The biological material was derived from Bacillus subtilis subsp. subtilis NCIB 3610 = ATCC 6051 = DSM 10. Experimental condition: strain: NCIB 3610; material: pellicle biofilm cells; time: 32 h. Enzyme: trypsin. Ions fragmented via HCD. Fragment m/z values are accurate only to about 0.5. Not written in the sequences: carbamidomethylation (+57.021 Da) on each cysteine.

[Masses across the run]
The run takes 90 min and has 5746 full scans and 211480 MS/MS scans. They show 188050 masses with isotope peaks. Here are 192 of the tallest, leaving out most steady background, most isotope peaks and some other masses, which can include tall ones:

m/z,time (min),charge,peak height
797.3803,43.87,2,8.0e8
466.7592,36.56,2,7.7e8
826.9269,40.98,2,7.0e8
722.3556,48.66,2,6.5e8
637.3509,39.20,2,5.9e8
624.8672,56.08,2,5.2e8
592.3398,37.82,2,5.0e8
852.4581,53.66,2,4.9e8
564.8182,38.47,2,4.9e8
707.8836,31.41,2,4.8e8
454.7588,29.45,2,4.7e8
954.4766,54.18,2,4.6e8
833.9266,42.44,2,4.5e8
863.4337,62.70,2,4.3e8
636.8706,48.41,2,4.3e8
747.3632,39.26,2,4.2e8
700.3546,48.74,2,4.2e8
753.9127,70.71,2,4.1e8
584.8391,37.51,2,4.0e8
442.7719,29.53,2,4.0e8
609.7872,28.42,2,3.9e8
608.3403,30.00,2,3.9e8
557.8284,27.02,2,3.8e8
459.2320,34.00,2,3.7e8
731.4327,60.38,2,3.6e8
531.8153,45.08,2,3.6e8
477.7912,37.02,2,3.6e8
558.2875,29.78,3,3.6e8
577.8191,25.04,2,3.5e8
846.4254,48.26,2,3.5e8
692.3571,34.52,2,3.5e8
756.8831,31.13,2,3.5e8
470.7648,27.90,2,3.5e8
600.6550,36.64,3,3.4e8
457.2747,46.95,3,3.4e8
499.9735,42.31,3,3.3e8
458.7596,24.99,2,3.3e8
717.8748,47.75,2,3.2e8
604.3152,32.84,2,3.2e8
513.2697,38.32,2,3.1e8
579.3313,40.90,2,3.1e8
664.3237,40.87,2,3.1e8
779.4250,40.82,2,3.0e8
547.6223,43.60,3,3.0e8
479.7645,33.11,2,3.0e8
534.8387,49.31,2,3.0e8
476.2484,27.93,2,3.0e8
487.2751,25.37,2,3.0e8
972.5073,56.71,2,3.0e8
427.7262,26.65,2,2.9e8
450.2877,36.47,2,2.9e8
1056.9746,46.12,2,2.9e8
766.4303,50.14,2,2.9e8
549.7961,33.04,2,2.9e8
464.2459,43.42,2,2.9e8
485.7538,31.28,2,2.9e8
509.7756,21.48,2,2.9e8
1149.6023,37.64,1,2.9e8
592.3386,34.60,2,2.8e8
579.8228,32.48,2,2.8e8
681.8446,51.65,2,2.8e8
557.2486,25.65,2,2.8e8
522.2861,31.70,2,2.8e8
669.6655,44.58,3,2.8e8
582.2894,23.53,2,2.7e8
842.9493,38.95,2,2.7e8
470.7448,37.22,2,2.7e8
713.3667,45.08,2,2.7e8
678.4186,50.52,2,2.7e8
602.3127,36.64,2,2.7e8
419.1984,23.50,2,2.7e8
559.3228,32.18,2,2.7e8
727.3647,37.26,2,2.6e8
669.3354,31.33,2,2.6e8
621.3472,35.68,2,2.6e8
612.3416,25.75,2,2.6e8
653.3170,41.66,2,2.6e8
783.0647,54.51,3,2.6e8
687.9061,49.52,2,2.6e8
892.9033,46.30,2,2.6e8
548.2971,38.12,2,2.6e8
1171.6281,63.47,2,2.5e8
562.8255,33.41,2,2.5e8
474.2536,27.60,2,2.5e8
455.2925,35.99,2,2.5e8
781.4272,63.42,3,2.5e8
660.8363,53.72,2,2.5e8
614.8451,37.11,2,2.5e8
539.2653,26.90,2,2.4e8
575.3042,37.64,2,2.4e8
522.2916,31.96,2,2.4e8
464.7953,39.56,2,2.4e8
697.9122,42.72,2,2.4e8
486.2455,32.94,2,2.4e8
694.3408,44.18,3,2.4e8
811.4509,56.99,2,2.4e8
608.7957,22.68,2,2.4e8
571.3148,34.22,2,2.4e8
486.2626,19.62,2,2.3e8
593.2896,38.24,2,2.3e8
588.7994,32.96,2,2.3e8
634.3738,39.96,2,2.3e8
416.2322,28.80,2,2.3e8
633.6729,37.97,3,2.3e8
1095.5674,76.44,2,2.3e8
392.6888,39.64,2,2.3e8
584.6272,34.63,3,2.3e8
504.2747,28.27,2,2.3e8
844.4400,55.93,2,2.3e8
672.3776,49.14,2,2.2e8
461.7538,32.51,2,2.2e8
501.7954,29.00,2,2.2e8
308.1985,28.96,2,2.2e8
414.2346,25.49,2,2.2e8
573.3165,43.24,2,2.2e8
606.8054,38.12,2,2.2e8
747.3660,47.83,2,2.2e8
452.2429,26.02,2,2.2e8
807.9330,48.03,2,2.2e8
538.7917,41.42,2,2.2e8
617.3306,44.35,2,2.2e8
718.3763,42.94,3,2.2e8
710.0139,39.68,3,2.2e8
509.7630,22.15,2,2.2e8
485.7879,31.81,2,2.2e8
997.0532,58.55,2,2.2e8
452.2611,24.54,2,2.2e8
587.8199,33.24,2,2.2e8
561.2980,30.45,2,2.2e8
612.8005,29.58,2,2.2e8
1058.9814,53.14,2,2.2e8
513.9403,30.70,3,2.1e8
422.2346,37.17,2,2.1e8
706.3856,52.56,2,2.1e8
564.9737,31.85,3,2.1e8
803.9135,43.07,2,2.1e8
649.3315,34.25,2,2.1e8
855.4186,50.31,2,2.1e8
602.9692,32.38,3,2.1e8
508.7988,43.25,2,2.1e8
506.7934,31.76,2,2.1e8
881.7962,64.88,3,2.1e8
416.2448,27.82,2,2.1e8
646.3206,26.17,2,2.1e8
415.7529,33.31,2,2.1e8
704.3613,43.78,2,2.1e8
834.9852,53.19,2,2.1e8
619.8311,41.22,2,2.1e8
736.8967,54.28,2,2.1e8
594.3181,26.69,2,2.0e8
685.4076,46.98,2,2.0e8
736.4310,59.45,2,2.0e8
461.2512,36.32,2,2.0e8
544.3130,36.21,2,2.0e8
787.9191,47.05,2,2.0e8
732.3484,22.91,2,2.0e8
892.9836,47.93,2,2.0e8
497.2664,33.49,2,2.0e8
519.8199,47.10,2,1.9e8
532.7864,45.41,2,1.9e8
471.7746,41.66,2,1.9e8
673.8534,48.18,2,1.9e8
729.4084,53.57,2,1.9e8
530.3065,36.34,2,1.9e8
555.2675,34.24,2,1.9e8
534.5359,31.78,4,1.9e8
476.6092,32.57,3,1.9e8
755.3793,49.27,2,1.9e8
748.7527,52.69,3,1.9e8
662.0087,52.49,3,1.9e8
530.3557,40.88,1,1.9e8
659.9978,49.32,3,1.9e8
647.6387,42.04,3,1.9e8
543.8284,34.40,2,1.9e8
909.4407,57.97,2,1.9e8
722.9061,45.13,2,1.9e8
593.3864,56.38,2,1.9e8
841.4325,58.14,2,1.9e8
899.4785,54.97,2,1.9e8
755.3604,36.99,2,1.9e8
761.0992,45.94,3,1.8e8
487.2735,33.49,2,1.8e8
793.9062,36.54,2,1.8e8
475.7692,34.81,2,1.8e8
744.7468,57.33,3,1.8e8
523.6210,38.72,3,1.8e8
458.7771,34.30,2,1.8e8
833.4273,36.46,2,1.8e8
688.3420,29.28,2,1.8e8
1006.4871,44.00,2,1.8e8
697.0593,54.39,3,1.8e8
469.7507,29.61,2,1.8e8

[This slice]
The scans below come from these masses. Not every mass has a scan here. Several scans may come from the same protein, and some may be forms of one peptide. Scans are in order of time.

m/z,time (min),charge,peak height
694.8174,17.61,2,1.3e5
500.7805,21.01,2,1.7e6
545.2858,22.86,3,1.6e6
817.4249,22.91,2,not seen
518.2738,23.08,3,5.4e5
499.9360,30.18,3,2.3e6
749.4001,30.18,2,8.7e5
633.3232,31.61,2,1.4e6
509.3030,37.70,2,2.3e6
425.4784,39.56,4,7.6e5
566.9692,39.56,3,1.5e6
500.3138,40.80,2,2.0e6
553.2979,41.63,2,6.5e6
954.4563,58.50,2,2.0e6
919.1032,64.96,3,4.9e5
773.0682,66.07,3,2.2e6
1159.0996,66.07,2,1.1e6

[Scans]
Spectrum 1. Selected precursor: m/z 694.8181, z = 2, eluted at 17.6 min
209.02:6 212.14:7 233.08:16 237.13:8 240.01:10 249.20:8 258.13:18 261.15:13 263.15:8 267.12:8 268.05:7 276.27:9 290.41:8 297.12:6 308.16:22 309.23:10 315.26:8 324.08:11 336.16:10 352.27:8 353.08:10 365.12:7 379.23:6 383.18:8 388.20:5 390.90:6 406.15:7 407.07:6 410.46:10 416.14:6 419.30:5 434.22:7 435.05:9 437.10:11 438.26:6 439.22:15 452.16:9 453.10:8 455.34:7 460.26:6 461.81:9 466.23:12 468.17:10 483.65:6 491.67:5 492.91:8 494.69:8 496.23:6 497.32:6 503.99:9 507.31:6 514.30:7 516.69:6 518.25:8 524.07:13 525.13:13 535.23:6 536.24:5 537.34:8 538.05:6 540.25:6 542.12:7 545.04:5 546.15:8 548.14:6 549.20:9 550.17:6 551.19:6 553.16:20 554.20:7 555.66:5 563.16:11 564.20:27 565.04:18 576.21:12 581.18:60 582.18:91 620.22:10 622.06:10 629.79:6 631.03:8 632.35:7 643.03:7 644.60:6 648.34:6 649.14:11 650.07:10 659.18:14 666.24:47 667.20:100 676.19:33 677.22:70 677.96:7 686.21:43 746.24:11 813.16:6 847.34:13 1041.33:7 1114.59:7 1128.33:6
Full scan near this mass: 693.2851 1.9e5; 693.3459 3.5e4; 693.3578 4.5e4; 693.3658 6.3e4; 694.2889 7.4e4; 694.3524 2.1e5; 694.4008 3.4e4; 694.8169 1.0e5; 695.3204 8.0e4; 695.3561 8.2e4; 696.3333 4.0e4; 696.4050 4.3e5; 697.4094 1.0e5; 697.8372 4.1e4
Assigned peaks:
276.27	y2
439.22	y3
576.21	y4
746.24	y6
847.34	y7
261.15	b2
542.12	b5
258.13	y2-H2O
524.07	b5-H2O
233.08	a2
514.30	a5
686.21	prec-H2O++
Proposed sequence: MESGHTGLHYEK
Match confidence: confident, 99%
Protein: Sensor histidine kinase ResE (resE, P35164)

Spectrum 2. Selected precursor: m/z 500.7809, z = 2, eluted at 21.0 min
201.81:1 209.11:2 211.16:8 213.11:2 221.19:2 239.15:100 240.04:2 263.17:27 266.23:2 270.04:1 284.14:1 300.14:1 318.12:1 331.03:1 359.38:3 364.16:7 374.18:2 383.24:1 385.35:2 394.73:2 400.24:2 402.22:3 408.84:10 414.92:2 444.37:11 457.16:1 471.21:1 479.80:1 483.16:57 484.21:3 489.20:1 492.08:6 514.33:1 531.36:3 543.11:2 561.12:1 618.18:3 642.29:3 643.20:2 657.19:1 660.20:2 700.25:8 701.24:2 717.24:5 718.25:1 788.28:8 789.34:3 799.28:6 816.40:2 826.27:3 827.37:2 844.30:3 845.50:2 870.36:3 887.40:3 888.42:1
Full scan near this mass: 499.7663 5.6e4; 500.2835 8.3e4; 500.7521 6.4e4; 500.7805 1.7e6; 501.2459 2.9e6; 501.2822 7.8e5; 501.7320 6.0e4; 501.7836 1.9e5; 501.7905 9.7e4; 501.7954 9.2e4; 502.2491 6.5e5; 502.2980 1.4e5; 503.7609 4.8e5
Assigned peaks: no ion series assigned
Proposed sequence: not identified

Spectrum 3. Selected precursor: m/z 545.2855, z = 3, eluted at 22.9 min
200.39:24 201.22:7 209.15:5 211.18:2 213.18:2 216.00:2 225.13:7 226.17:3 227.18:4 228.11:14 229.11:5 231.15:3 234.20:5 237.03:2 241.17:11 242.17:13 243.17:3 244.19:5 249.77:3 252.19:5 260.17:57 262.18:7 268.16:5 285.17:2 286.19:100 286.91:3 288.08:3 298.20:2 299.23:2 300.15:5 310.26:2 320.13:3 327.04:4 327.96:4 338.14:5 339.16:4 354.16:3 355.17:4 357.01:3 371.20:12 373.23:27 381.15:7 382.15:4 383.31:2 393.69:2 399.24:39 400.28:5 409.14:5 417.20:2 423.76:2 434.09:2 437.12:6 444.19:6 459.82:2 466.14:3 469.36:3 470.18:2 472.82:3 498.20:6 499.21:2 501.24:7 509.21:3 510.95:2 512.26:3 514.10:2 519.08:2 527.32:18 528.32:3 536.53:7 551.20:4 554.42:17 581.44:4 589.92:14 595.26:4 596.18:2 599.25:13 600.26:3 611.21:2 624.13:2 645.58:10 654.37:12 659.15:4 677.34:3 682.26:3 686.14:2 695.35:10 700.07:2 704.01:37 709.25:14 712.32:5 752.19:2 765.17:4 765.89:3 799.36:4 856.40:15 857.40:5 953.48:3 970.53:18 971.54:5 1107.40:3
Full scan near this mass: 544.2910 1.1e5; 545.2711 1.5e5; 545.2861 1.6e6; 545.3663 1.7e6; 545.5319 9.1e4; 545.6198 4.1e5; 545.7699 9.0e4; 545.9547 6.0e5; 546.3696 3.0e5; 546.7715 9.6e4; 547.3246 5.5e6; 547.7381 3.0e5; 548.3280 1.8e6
Assigned peaks:
262.18	y2
399.24	y3
200.39	y3++
498.20	y4
599.25	y5
799.36	y7
856.40	y8
286.19	y8+++
970.53	y9
554.42	y10++
589.92	y11++
654.37	y12++
704.01	y13++
228.11	b2
527.32	b5
244.19	y2-H2O
645.58	y12-H2O++
499.21	y4 iso1
528.32	b5 iso1
600.26	y5 iso1
857.40	y8 iso1
971.54	y9 iso1
Proposed sequence: NIVEAHNGSITVHSR
Match confidence: confident, 99%
Protein: Sensor histidine kinase ResE (resE, P35164)

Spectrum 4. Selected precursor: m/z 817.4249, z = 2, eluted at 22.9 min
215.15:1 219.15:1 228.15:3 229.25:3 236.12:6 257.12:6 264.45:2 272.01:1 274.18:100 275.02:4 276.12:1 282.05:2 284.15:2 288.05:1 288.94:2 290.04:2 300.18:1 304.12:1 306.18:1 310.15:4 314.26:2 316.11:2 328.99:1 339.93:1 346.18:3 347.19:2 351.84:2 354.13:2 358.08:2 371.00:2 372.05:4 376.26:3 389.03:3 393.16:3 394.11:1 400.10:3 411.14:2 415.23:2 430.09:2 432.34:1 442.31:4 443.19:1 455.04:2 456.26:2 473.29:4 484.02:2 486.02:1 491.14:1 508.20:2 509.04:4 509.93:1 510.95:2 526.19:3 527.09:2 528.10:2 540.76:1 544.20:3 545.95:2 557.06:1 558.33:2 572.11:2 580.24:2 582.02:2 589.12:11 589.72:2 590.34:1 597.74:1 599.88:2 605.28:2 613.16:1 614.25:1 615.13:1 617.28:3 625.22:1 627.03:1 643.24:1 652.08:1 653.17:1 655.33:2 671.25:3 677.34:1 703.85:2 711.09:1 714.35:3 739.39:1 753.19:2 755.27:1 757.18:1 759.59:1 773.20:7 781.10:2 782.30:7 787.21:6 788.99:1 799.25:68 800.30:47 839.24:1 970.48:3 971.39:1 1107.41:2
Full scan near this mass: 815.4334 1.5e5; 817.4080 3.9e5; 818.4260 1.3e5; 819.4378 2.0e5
Same neutral mass as scan 3, at another charge and at about the same time. Shared peaks include that scan's b2, y7, y9 and y13++.
Assigned peaks:
799.25	y7
970.48	y9
703.85	y13++
228.15	b2
310.15	b3-NH3
971.39	y9 iso1
Proposed sequence: NIVEAHNGSITVHSR
Match confidence: likely, 75%
Next best: something unlisted (unlikely, 25%)
Protein: Sensor histidine kinase ResE (resE, P35164), if the peptide is right

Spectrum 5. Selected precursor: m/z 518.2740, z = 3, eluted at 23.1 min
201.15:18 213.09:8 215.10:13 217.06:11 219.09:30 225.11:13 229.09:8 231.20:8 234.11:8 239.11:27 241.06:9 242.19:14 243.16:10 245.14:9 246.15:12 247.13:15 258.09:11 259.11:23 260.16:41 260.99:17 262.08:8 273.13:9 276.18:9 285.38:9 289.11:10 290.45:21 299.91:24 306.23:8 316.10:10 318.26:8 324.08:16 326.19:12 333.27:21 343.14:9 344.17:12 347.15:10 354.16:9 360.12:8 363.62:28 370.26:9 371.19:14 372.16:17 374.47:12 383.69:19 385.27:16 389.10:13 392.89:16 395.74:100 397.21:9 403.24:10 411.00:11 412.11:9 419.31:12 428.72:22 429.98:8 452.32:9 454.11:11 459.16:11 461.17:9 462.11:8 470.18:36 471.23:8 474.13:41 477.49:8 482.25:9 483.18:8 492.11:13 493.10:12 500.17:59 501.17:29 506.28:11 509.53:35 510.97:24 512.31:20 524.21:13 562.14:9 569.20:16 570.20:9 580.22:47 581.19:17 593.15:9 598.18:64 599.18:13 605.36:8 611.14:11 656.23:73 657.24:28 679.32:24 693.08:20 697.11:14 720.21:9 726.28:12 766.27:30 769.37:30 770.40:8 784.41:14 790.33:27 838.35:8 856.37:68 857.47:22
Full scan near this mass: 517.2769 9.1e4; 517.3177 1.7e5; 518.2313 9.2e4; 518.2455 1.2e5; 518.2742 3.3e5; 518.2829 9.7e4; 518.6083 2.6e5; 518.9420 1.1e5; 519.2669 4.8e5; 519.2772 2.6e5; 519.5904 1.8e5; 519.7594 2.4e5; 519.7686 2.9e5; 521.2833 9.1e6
Assigned peaks:
246.15	y2
470.18	y4
569.20	y5
656.23	y6
769.37	y7
856.37	y8
428.72	y8++
239.11	b2
454.11	b5
598.18	b7
229.09	y2-NH3
316.10	y3-NH3
471.23	y4 iso1
599.18	b7 iso1
657.24	y6 iso1
770.40	y7 iso1
857.47	y8 iso1
Proposed sequence: HTSAGGSVSISVHSVK
Match confidence: confident, 99%
Protein: Sensor histidine kinase ResE (resE, P35164)

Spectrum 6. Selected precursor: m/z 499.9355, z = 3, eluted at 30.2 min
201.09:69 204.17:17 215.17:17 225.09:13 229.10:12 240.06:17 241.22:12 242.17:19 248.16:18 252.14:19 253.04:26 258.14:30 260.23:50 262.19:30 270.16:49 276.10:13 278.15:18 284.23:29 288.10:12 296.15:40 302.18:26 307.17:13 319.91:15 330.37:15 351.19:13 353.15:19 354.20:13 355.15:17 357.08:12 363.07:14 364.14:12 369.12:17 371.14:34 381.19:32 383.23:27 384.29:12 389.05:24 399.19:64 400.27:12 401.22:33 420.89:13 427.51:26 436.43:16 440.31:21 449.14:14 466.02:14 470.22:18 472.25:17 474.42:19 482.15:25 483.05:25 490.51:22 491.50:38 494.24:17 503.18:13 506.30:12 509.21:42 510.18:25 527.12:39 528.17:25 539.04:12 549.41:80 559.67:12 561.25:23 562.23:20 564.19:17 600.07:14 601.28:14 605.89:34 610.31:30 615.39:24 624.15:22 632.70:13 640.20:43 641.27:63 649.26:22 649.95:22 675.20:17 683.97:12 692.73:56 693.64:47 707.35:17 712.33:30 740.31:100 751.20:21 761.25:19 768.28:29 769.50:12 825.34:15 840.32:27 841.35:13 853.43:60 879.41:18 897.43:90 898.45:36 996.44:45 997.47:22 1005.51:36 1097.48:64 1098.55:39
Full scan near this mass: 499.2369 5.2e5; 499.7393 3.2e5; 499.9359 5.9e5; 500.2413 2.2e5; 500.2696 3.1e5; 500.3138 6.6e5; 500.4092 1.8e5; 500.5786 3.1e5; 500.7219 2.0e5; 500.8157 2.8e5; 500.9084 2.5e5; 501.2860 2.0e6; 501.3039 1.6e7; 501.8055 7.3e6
Assigned peaks:
262.19	y2
399.19	y3
527.12	y4
640.20	y5
768.28	y6
897.43	y7
449.14	y7++
996.44	y8
1097.48	y9
549.41	y9++
605.89	y10++
649.26	y11++
692.73	y12++
201.09	b2
288.10	b3
401.22	b4
601.28	b6
383.23	b4-H2O
260.23	a3
400.27	y3 iso1
898.45	y7 iso1
997.47	y8 iso1
1098.55	y9 iso1
Proposed sequence: LSSITVEQIQHDK
Match confidence: confident, 99%
Protein: Sensor histidine kinase ResE (resE, P35164)

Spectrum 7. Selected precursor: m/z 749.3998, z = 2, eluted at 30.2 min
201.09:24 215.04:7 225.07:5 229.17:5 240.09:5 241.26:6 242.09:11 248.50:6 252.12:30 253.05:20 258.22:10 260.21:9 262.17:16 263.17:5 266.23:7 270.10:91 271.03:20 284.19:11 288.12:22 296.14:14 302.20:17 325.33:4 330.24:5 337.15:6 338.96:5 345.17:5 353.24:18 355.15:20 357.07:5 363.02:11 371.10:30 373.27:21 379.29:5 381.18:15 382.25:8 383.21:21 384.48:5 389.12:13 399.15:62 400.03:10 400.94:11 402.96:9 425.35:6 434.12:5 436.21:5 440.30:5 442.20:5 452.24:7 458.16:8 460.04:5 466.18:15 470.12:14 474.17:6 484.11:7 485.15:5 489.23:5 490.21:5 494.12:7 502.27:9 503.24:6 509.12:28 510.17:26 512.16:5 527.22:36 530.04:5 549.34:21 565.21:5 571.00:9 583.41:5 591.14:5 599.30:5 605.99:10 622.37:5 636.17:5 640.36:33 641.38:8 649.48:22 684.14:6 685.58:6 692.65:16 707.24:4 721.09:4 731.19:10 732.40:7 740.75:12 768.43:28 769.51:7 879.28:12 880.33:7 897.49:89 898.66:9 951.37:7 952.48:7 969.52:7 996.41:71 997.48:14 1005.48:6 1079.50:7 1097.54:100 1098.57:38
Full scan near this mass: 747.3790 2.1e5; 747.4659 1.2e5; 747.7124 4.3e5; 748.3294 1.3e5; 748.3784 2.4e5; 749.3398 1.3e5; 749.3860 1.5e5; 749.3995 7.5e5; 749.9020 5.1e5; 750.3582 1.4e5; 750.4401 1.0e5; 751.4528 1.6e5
Same neutral mass as scan 6, in a different charge state and at about the same time. Shared peaks include scan 6's y5, y6, y7, y8, y9, y9++, y10++ and y11++.
Assigned peaks:
262.17	y2
399.15	y3
527.22	y4
640.36	y5
768.43	y6
897.49	y7
996.41	y8
1097.54	y9
549.34	y9++
605.99	y10++
649.48	y11++
201.09	b2
288.12	b3
502.27	b5
381.18	y3-H2O
622.37	y5-H2O
1079.50	y9-H2O
270.10	b3-H2O
383.21	b4-H2O
583.41	b6-H2O
260.21	a3
373.27	a4
474.17	a5
400.03	y3 iso1
641.38	y5 iso1
769.51	y6 iso1
898.66	y7 iso1
997.48	y8 iso1
1098.57	y9 iso1
Proposed sequence: LSSITVEQIQHDK
Match confidence: confident, 99%
Protein: Sensor histidine kinase ResE (resE, P35164)

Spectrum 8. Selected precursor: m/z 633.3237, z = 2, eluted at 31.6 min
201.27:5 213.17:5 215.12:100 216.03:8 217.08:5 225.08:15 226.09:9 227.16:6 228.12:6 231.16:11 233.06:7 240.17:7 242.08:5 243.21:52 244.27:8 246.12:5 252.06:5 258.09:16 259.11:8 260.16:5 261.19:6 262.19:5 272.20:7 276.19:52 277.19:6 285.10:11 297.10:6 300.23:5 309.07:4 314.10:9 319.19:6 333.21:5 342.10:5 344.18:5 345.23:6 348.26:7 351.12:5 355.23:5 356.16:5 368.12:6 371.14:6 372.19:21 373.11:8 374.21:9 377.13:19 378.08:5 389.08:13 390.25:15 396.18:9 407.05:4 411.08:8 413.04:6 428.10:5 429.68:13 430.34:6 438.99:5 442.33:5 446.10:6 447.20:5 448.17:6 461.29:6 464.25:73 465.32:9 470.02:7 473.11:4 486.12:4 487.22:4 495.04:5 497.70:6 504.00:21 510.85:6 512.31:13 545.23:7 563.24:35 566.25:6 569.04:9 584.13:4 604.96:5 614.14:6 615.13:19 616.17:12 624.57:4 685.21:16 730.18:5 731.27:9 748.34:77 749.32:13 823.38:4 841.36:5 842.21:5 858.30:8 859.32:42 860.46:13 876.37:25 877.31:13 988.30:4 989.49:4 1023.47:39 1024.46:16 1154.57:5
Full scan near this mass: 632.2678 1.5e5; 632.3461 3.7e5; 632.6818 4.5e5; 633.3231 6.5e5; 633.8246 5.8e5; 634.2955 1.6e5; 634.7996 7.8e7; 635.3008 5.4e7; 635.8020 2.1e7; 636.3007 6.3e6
Assigned peaks:
276.19	y2
377.13	y3
464.25	y4
563.24	y5
748.34	y7
876.37	y8
1023.47	y9
512.31	y9++
569.04	y10++
243.21	b2
390.25	b3
258.09	y2-H2O
545.23	y5-H2O
731.27	y7-NH3
429.68	y8-H2O++
225.08	b2-H2O
372.19	b3-H2O
685.21	b6-H2O
215.12	a2
378.08	y3 iso1
465.32	y4 iso1
749.32	y7 iso1
877.31	y8 iso1
1024.46	y9 iso1
Proposed sequence: ELFQNAVSTEK
Match confidence: confident, 99%
Protein: Sensor histidine kinase ResE (resE, P35164)

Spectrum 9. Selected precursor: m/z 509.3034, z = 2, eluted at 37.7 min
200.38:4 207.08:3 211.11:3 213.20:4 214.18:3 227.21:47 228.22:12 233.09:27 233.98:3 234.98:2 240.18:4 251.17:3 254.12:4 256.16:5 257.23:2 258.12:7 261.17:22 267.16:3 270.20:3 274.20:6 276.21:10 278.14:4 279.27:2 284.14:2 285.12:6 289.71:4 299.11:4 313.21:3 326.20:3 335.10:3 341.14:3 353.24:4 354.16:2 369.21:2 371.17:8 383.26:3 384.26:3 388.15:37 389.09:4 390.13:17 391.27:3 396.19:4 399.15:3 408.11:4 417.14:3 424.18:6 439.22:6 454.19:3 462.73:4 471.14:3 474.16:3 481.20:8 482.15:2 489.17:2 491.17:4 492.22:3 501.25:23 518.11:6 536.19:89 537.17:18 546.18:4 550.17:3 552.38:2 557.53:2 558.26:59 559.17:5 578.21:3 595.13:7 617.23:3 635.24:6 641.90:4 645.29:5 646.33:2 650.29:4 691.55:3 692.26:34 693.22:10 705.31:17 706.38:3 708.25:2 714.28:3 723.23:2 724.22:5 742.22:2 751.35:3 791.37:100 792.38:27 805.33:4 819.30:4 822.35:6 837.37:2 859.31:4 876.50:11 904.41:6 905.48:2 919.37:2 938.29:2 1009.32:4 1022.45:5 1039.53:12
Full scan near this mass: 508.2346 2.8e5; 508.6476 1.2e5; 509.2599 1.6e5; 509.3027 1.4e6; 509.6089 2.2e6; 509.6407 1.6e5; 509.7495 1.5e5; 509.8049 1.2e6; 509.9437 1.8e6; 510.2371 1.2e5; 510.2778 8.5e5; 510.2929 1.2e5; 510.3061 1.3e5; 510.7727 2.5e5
Assigned peaks:
276.21	y2
439.22	y3
536.19	y4
635.24	y5
692.26	y6
791.37	y7
904.41	y8
227.21	b2
326.20	b3
383.26	b4
258.12	y2-H2O
617.23	y5-H2O
501.25	prec-NH3++
537.17	y4 iso1
693.22	y6 iso1
792.38	y7 iso1
905.48	y8 iso1
Proposed sequence: LIVGVPYEK
Match confidence: confident, 99%
Protein: Sensor histidine kinase ResE (resE, P35164)

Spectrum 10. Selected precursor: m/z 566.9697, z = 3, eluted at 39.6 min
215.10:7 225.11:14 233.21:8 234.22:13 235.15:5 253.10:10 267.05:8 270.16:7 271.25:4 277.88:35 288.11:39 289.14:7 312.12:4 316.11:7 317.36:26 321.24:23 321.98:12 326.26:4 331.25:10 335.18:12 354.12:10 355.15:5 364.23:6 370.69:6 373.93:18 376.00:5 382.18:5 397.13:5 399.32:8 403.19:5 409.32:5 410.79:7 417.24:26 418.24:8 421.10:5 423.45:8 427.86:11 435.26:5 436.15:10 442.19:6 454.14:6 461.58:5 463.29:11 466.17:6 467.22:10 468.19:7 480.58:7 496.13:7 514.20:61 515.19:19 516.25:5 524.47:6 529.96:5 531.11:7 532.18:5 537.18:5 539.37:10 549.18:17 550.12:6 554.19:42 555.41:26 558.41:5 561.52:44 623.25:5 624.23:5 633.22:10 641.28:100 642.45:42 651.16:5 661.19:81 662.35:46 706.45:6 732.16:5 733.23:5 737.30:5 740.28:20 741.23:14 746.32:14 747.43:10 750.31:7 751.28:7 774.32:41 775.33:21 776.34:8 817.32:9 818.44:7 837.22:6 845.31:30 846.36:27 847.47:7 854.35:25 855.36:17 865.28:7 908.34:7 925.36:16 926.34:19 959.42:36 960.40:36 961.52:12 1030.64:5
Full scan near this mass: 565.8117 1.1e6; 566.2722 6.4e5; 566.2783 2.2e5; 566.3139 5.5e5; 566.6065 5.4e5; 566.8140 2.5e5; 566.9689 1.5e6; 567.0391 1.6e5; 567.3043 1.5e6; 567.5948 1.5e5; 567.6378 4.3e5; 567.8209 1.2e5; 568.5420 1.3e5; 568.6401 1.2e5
Assigned peaks:
288.11	y2
417.24	y3
554.19	y4
641.28	y5
321.24	y5++
740.28	y6
854.35	y7
427.86	y7++
925.36	y8
463.29	y8++
514.20	b4
661.19	b5
331.25	b5++
774.32	b6
845.31	b7
959.42	b8
537.18	y4-NH3
623.25	y5-H2O
253.10	b2-NH3
496.13	b4-H2O
746.32	a6
418.24	y3 iso1
515.19	b4 iso1
642.45	y5 iso1
662.35	b5 iso1
775.33	b6 iso1
855.36	y7 iso1
Proposed sequence: LREDFIANVSHELR
Match confidence: confident, 99%
Protein: Sensor histidine kinase ResE (resE, P35164)

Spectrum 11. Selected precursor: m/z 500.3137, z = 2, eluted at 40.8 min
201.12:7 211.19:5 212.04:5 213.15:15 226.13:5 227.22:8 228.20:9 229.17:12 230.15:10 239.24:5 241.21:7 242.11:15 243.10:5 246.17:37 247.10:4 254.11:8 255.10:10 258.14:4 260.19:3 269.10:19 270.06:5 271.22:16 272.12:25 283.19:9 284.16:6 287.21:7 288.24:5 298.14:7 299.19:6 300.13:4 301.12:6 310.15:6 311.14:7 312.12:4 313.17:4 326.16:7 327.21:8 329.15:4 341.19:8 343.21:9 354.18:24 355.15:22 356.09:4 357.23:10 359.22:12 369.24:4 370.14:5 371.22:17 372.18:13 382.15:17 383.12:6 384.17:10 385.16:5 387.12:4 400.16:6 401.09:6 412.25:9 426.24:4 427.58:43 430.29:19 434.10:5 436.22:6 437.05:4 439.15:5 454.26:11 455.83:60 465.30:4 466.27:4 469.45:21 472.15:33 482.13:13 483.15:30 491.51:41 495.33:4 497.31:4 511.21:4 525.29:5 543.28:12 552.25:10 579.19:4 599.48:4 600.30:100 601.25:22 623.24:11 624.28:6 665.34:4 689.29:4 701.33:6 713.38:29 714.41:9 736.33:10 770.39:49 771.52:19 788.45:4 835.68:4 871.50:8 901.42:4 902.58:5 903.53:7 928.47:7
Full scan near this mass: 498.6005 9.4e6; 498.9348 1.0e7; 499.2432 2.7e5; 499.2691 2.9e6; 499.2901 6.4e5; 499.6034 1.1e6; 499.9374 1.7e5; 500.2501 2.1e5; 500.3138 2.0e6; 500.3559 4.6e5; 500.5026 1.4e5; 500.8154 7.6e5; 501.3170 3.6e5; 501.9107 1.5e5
Assigned peaks:
246.17	y2
359.22	y3
430.29	y4
543.28	y5
272.12	y5++
600.30	y6
713.38	y7
357.23	y7++
770.39	y8
871.50	y9
928.47	y10
400.16	b5
341.19	y3-H2O
412.25	y4-H2O
455.83	y10-H2O++
212.04	b3-H2O
269.10	b4-H2O
382.15	b5-H2O
439.15	b6-H2O
552.25	b7-H2O
623.24	b8-H2O
736.33	b9-H2O
491.51	prec-H2O++
383.12	b5-H2O iso1
601.25	y6 iso1
624.28	b8-H2O iso1
714.41	y7 iso1
771.52	y8 iso1
Proposed sequence: AGTGLGLAIVK
Match confidence: confident, 99%
Protein: Sensor histidine kinase ResE (resE, P35164)

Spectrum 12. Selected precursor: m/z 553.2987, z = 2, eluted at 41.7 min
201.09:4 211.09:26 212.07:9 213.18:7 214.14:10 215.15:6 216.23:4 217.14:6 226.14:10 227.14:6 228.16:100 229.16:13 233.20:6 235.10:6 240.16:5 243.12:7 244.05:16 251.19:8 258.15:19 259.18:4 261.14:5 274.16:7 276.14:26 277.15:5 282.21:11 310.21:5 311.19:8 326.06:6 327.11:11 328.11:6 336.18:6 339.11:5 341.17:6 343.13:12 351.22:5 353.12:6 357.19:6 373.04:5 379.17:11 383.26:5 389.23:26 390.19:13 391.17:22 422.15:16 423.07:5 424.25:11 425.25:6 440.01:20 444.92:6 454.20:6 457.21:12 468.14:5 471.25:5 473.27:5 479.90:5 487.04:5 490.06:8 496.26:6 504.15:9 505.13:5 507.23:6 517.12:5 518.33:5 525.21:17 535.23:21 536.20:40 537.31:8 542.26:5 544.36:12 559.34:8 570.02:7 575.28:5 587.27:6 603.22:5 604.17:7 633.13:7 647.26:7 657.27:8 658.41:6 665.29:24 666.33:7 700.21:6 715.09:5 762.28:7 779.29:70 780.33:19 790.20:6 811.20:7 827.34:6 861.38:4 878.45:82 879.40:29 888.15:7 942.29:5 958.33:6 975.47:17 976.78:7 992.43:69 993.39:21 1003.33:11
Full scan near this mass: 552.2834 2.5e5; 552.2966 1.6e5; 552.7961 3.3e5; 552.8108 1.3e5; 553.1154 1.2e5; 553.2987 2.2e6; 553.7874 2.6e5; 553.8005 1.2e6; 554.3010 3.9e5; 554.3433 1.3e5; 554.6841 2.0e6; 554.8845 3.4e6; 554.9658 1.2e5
Assigned peaks:
276.14	y2
389.23	y3
536.20	y4
665.29	y5
779.29	y6
878.45	y7
992.43	y8
228.16	b2
327.11	b3
258.15	y2-H2O
861.38	y7-NH3
975.47	y8-NH3
211.09	b2-NH3
310.21	b3-NH3
424.25	b4-NH3
544.36	prec-H2O++
537.31	y4 iso1
666.33	y5 iso1
780.33	y6 iso1
879.40	y7 iso1
993.39	y8 iso1
Proposed sequence: INVNEFLEK
Match confidence: confident, 99%
Protein: Sensor histidine kinase ResE (resE, P35164)

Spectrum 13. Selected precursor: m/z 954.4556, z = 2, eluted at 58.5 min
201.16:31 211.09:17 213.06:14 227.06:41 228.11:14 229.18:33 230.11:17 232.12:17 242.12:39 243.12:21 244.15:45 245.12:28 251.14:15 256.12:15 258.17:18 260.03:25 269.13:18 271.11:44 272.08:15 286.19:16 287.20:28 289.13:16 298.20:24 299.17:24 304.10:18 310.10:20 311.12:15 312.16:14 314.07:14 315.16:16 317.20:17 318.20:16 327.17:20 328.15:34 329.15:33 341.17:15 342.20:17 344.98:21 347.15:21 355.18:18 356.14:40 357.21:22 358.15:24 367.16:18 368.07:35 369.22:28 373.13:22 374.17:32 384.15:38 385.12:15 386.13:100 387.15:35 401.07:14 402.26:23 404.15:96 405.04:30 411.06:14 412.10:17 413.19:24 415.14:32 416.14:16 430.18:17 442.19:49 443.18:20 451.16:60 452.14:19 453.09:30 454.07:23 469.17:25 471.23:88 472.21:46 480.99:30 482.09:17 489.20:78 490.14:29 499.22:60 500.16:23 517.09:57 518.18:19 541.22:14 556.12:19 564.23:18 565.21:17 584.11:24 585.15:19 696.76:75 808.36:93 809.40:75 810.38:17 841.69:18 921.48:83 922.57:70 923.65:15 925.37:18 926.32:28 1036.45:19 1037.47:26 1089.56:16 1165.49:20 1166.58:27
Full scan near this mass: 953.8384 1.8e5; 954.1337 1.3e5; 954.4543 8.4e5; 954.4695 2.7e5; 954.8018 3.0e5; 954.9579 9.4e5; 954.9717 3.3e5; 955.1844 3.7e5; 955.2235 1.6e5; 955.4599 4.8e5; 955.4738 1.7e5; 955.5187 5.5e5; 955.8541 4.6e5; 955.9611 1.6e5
Assigned peaks:
304.10	y2
451.16	y3
564.23	y4
808.36	y6
921.48	y7
1036.45	y8
1165.49	y9
696.76	y11++
260.03	b3
347.15	b4
404.15	b5
517.09	b6
386.13	b5-H2O
499.22	b6-H2O
232.12	a3
489.20	a6
387.15	b5-H2O iso1
405.04	b5 iso1
452.14	y3 iso1
500.16	b6-H2O iso1
518.18	b6 iso1
Proposed sequence: DSGSGIPEEDLPFIFER
Match confidence: confident, 99%
Protein: Sensor histidine kinase ResE (resE, P35164)

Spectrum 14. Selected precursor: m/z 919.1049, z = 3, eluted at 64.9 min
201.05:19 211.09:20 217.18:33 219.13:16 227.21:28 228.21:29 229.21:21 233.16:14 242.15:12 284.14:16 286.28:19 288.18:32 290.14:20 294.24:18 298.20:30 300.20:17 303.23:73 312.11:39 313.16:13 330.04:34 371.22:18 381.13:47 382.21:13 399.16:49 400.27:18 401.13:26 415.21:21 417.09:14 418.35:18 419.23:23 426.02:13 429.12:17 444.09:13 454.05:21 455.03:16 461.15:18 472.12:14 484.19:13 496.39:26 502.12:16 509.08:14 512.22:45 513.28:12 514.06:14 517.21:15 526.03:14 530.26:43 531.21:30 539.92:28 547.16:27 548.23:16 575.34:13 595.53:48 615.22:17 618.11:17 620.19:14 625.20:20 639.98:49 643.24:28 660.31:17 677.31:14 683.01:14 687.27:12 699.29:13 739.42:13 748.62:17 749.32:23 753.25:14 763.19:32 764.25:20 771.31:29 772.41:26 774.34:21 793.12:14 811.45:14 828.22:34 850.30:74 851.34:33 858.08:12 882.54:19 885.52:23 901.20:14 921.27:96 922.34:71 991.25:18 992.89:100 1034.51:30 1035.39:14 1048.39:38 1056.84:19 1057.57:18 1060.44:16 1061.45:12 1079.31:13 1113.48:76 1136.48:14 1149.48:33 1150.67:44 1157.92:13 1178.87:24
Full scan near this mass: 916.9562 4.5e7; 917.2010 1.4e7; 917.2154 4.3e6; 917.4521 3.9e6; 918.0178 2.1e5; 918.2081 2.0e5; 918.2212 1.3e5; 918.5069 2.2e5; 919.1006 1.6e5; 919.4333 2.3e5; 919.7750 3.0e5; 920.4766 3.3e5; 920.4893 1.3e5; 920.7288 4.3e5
Assigned peaks:
419.23	y3
548.23	y4
677.31	y5
764.25	y6
851.34	y7
922.34	y8
1035.39	y9
683.01	y12++
739.42	y13++
992.89	y18++
1056.84	y19++
1113.48	y20++
312.11	b3
399.16	b4
530.26	b5
643.24	b6
771.31	b7
828.22	b8
639.98	b12++
401.13	y3-H2O
381.13	b4-H2O
512.22	b5-H2O
1060.44	b10-H2O
284.14	a3
382.21	b4-H2O iso1
400.27	b4 iso1
513.28	b5-H2O iso1
Proposed sequence: TPISMLQGYSEAIVDDIASSEEDR(+0.98)K
Match confidence: possible, 50%
Next best: TPISMLQ(+0.98)GYSEAIVDDIASSEEDRK (unlikely, 10%); something unlisted (possible, 40%)
Protein: Sensor histidine kinase ResE (resE, P35164), if the peptide is right

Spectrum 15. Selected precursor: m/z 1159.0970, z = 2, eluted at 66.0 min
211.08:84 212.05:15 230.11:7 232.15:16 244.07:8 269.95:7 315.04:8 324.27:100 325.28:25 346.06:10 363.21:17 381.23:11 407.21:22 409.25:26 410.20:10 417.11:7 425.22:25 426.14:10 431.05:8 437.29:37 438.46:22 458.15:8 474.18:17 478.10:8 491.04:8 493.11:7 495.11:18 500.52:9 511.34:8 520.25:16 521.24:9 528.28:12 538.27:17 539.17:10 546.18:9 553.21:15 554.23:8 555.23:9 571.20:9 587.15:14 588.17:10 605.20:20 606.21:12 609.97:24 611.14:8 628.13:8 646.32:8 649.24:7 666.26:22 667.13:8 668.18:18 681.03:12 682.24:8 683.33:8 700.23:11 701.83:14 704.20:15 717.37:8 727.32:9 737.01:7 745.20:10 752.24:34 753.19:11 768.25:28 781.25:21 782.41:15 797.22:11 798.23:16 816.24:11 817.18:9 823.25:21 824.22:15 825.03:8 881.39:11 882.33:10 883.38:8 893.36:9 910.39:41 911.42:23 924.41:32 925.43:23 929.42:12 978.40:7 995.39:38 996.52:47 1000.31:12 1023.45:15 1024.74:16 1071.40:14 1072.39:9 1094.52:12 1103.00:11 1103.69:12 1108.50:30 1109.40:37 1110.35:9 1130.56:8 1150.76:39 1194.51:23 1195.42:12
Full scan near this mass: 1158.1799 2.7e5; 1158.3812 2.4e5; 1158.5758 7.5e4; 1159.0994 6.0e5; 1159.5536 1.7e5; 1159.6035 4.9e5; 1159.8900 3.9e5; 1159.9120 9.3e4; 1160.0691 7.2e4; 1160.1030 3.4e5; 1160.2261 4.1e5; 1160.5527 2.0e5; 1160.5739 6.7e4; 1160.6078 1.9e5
Assigned peaks:
232.15	y2
363.21	y3
491.04	y4
605.20	y5
752.24	y6
823.25	y7
924.41	y8
995.39	y9
1108.50	y10
211.08	b2
324.27	b3
437.29	b4
538.27	b5
666.26	b6
781.25	b7
910.39	b8
1023.45	b9
346.06	y3-NH3
474.18	y4-NH3
587.15	y5-H2O
978.40	y9-NH3
520.25	b5-H2O
649.24	b6-NH3
893.36	b8-NH3
409.25	a4
667.13	b6 iso1
753.19	y6 iso1
911.42	b8 iso1
925.43	y8 iso1
Proposed sequence: IPILTQDEIGELATAFNQMGR
Match confidence: confident, 99%
Protein: Sensor histidine kinase ResE (resE, P35164)

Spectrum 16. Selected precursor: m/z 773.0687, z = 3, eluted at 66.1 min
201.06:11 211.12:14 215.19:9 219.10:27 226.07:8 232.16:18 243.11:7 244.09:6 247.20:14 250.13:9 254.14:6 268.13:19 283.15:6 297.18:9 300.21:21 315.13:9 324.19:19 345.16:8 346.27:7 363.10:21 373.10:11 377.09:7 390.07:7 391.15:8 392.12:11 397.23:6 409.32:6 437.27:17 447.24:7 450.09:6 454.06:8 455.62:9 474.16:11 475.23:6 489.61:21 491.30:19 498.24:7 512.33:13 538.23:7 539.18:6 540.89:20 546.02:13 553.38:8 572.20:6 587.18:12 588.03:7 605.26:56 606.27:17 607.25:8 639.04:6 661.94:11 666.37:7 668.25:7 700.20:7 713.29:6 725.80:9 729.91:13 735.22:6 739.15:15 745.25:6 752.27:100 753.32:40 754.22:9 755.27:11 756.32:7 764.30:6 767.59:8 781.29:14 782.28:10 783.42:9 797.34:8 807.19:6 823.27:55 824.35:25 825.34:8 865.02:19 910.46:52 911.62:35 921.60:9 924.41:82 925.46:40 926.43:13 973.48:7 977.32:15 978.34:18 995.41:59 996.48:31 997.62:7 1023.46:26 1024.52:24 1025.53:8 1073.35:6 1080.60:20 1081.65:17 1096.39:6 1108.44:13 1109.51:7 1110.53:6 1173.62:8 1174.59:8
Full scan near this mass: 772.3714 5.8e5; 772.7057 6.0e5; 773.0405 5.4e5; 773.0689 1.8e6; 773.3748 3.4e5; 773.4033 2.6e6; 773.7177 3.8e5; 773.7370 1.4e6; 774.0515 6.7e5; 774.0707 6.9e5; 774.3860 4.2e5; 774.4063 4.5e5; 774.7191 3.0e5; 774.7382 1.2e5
The same neutral mass as scan 15, at another charge and at about the same time. Recurring here: scan 15's y3, y4, y5, y6, y7, y8, y9 and y10.
Assigned peaks:
232.16	y2
363.10	y3
491.30	y4
605.26	y5
752.27	y6
823.27	y7
924.41	y8
995.41	y9
498.24	y9++
1108.44	y10
211.12	b2
324.19	b3
437.27	b4
538.23	b5
666.37	b6
781.29	b7
910.46	b8
1023.46	b9
1080.60	b10
540.89	b10++
661.94	b12++
345.16	y3-H2O
474.16	y4-NH3
409.32	a4
978.34	b18++ or y9-NH3
606.27	y5 iso1
753.32	y6 iso1
824.35	y7 iso1
911.62	b8 iso1
925.46	y8 iso1
996.48	y9 iso1
1109.51	y10 iso1
Proposed sequence: IPILTQDEIGELATAFNQMGR
Match confidence: confident, 99%
Protein: Sensor histidine kinase ResE (resE, P35164)

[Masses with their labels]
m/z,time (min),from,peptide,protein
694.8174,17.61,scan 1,MESGHTGLHYEK,resE
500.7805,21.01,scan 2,unknown,-
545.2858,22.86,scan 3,NIVEAHNGSITVHSR,resE
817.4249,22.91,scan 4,NIVEAHNGSITVHSR (uncertain),"resE, if the peptide is right"
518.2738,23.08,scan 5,HTSAGGSVSISVHSVK,resE
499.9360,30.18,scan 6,LSSITVEQIQHDK,resE
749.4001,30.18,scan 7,LSSITVEQIQHDK,resE
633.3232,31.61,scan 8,ELFQNAVSTEK,resE
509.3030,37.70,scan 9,LIVGVPYEK,resE
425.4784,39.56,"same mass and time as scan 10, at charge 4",LREDFIANVSHELR,resE
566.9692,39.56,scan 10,LREDFIANVSHELR,resE
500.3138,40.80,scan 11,AGTGLGLAIVK,resE
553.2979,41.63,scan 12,INVNEFLEK,resE
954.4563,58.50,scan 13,DSGSGIPEEDLPFIFER,resE
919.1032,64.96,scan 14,TPISMLQGYSEAIVDDIASSEEDR(+0.98)K (only a guess),"resE, if the peptide is right"
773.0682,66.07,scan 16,IPILTQDEIGELATAFNQMGR,resE
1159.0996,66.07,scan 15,IPILTQDEIGELATAFNQMGR,resE

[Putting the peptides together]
- Scans 1, 3, 5, 6, 7, 8, 9, 10, 11, 12, 13, 15 and 16: 11 peptides of Sensor histidine kinase ResE (resE, P35164). These scans cover residues 99-111, 139-147, 219-239, 309-319, 364-377, 428-448, 496-511, 520-536 and 549-574 of its 589 residues. Scans 4 and 14 may belong here too.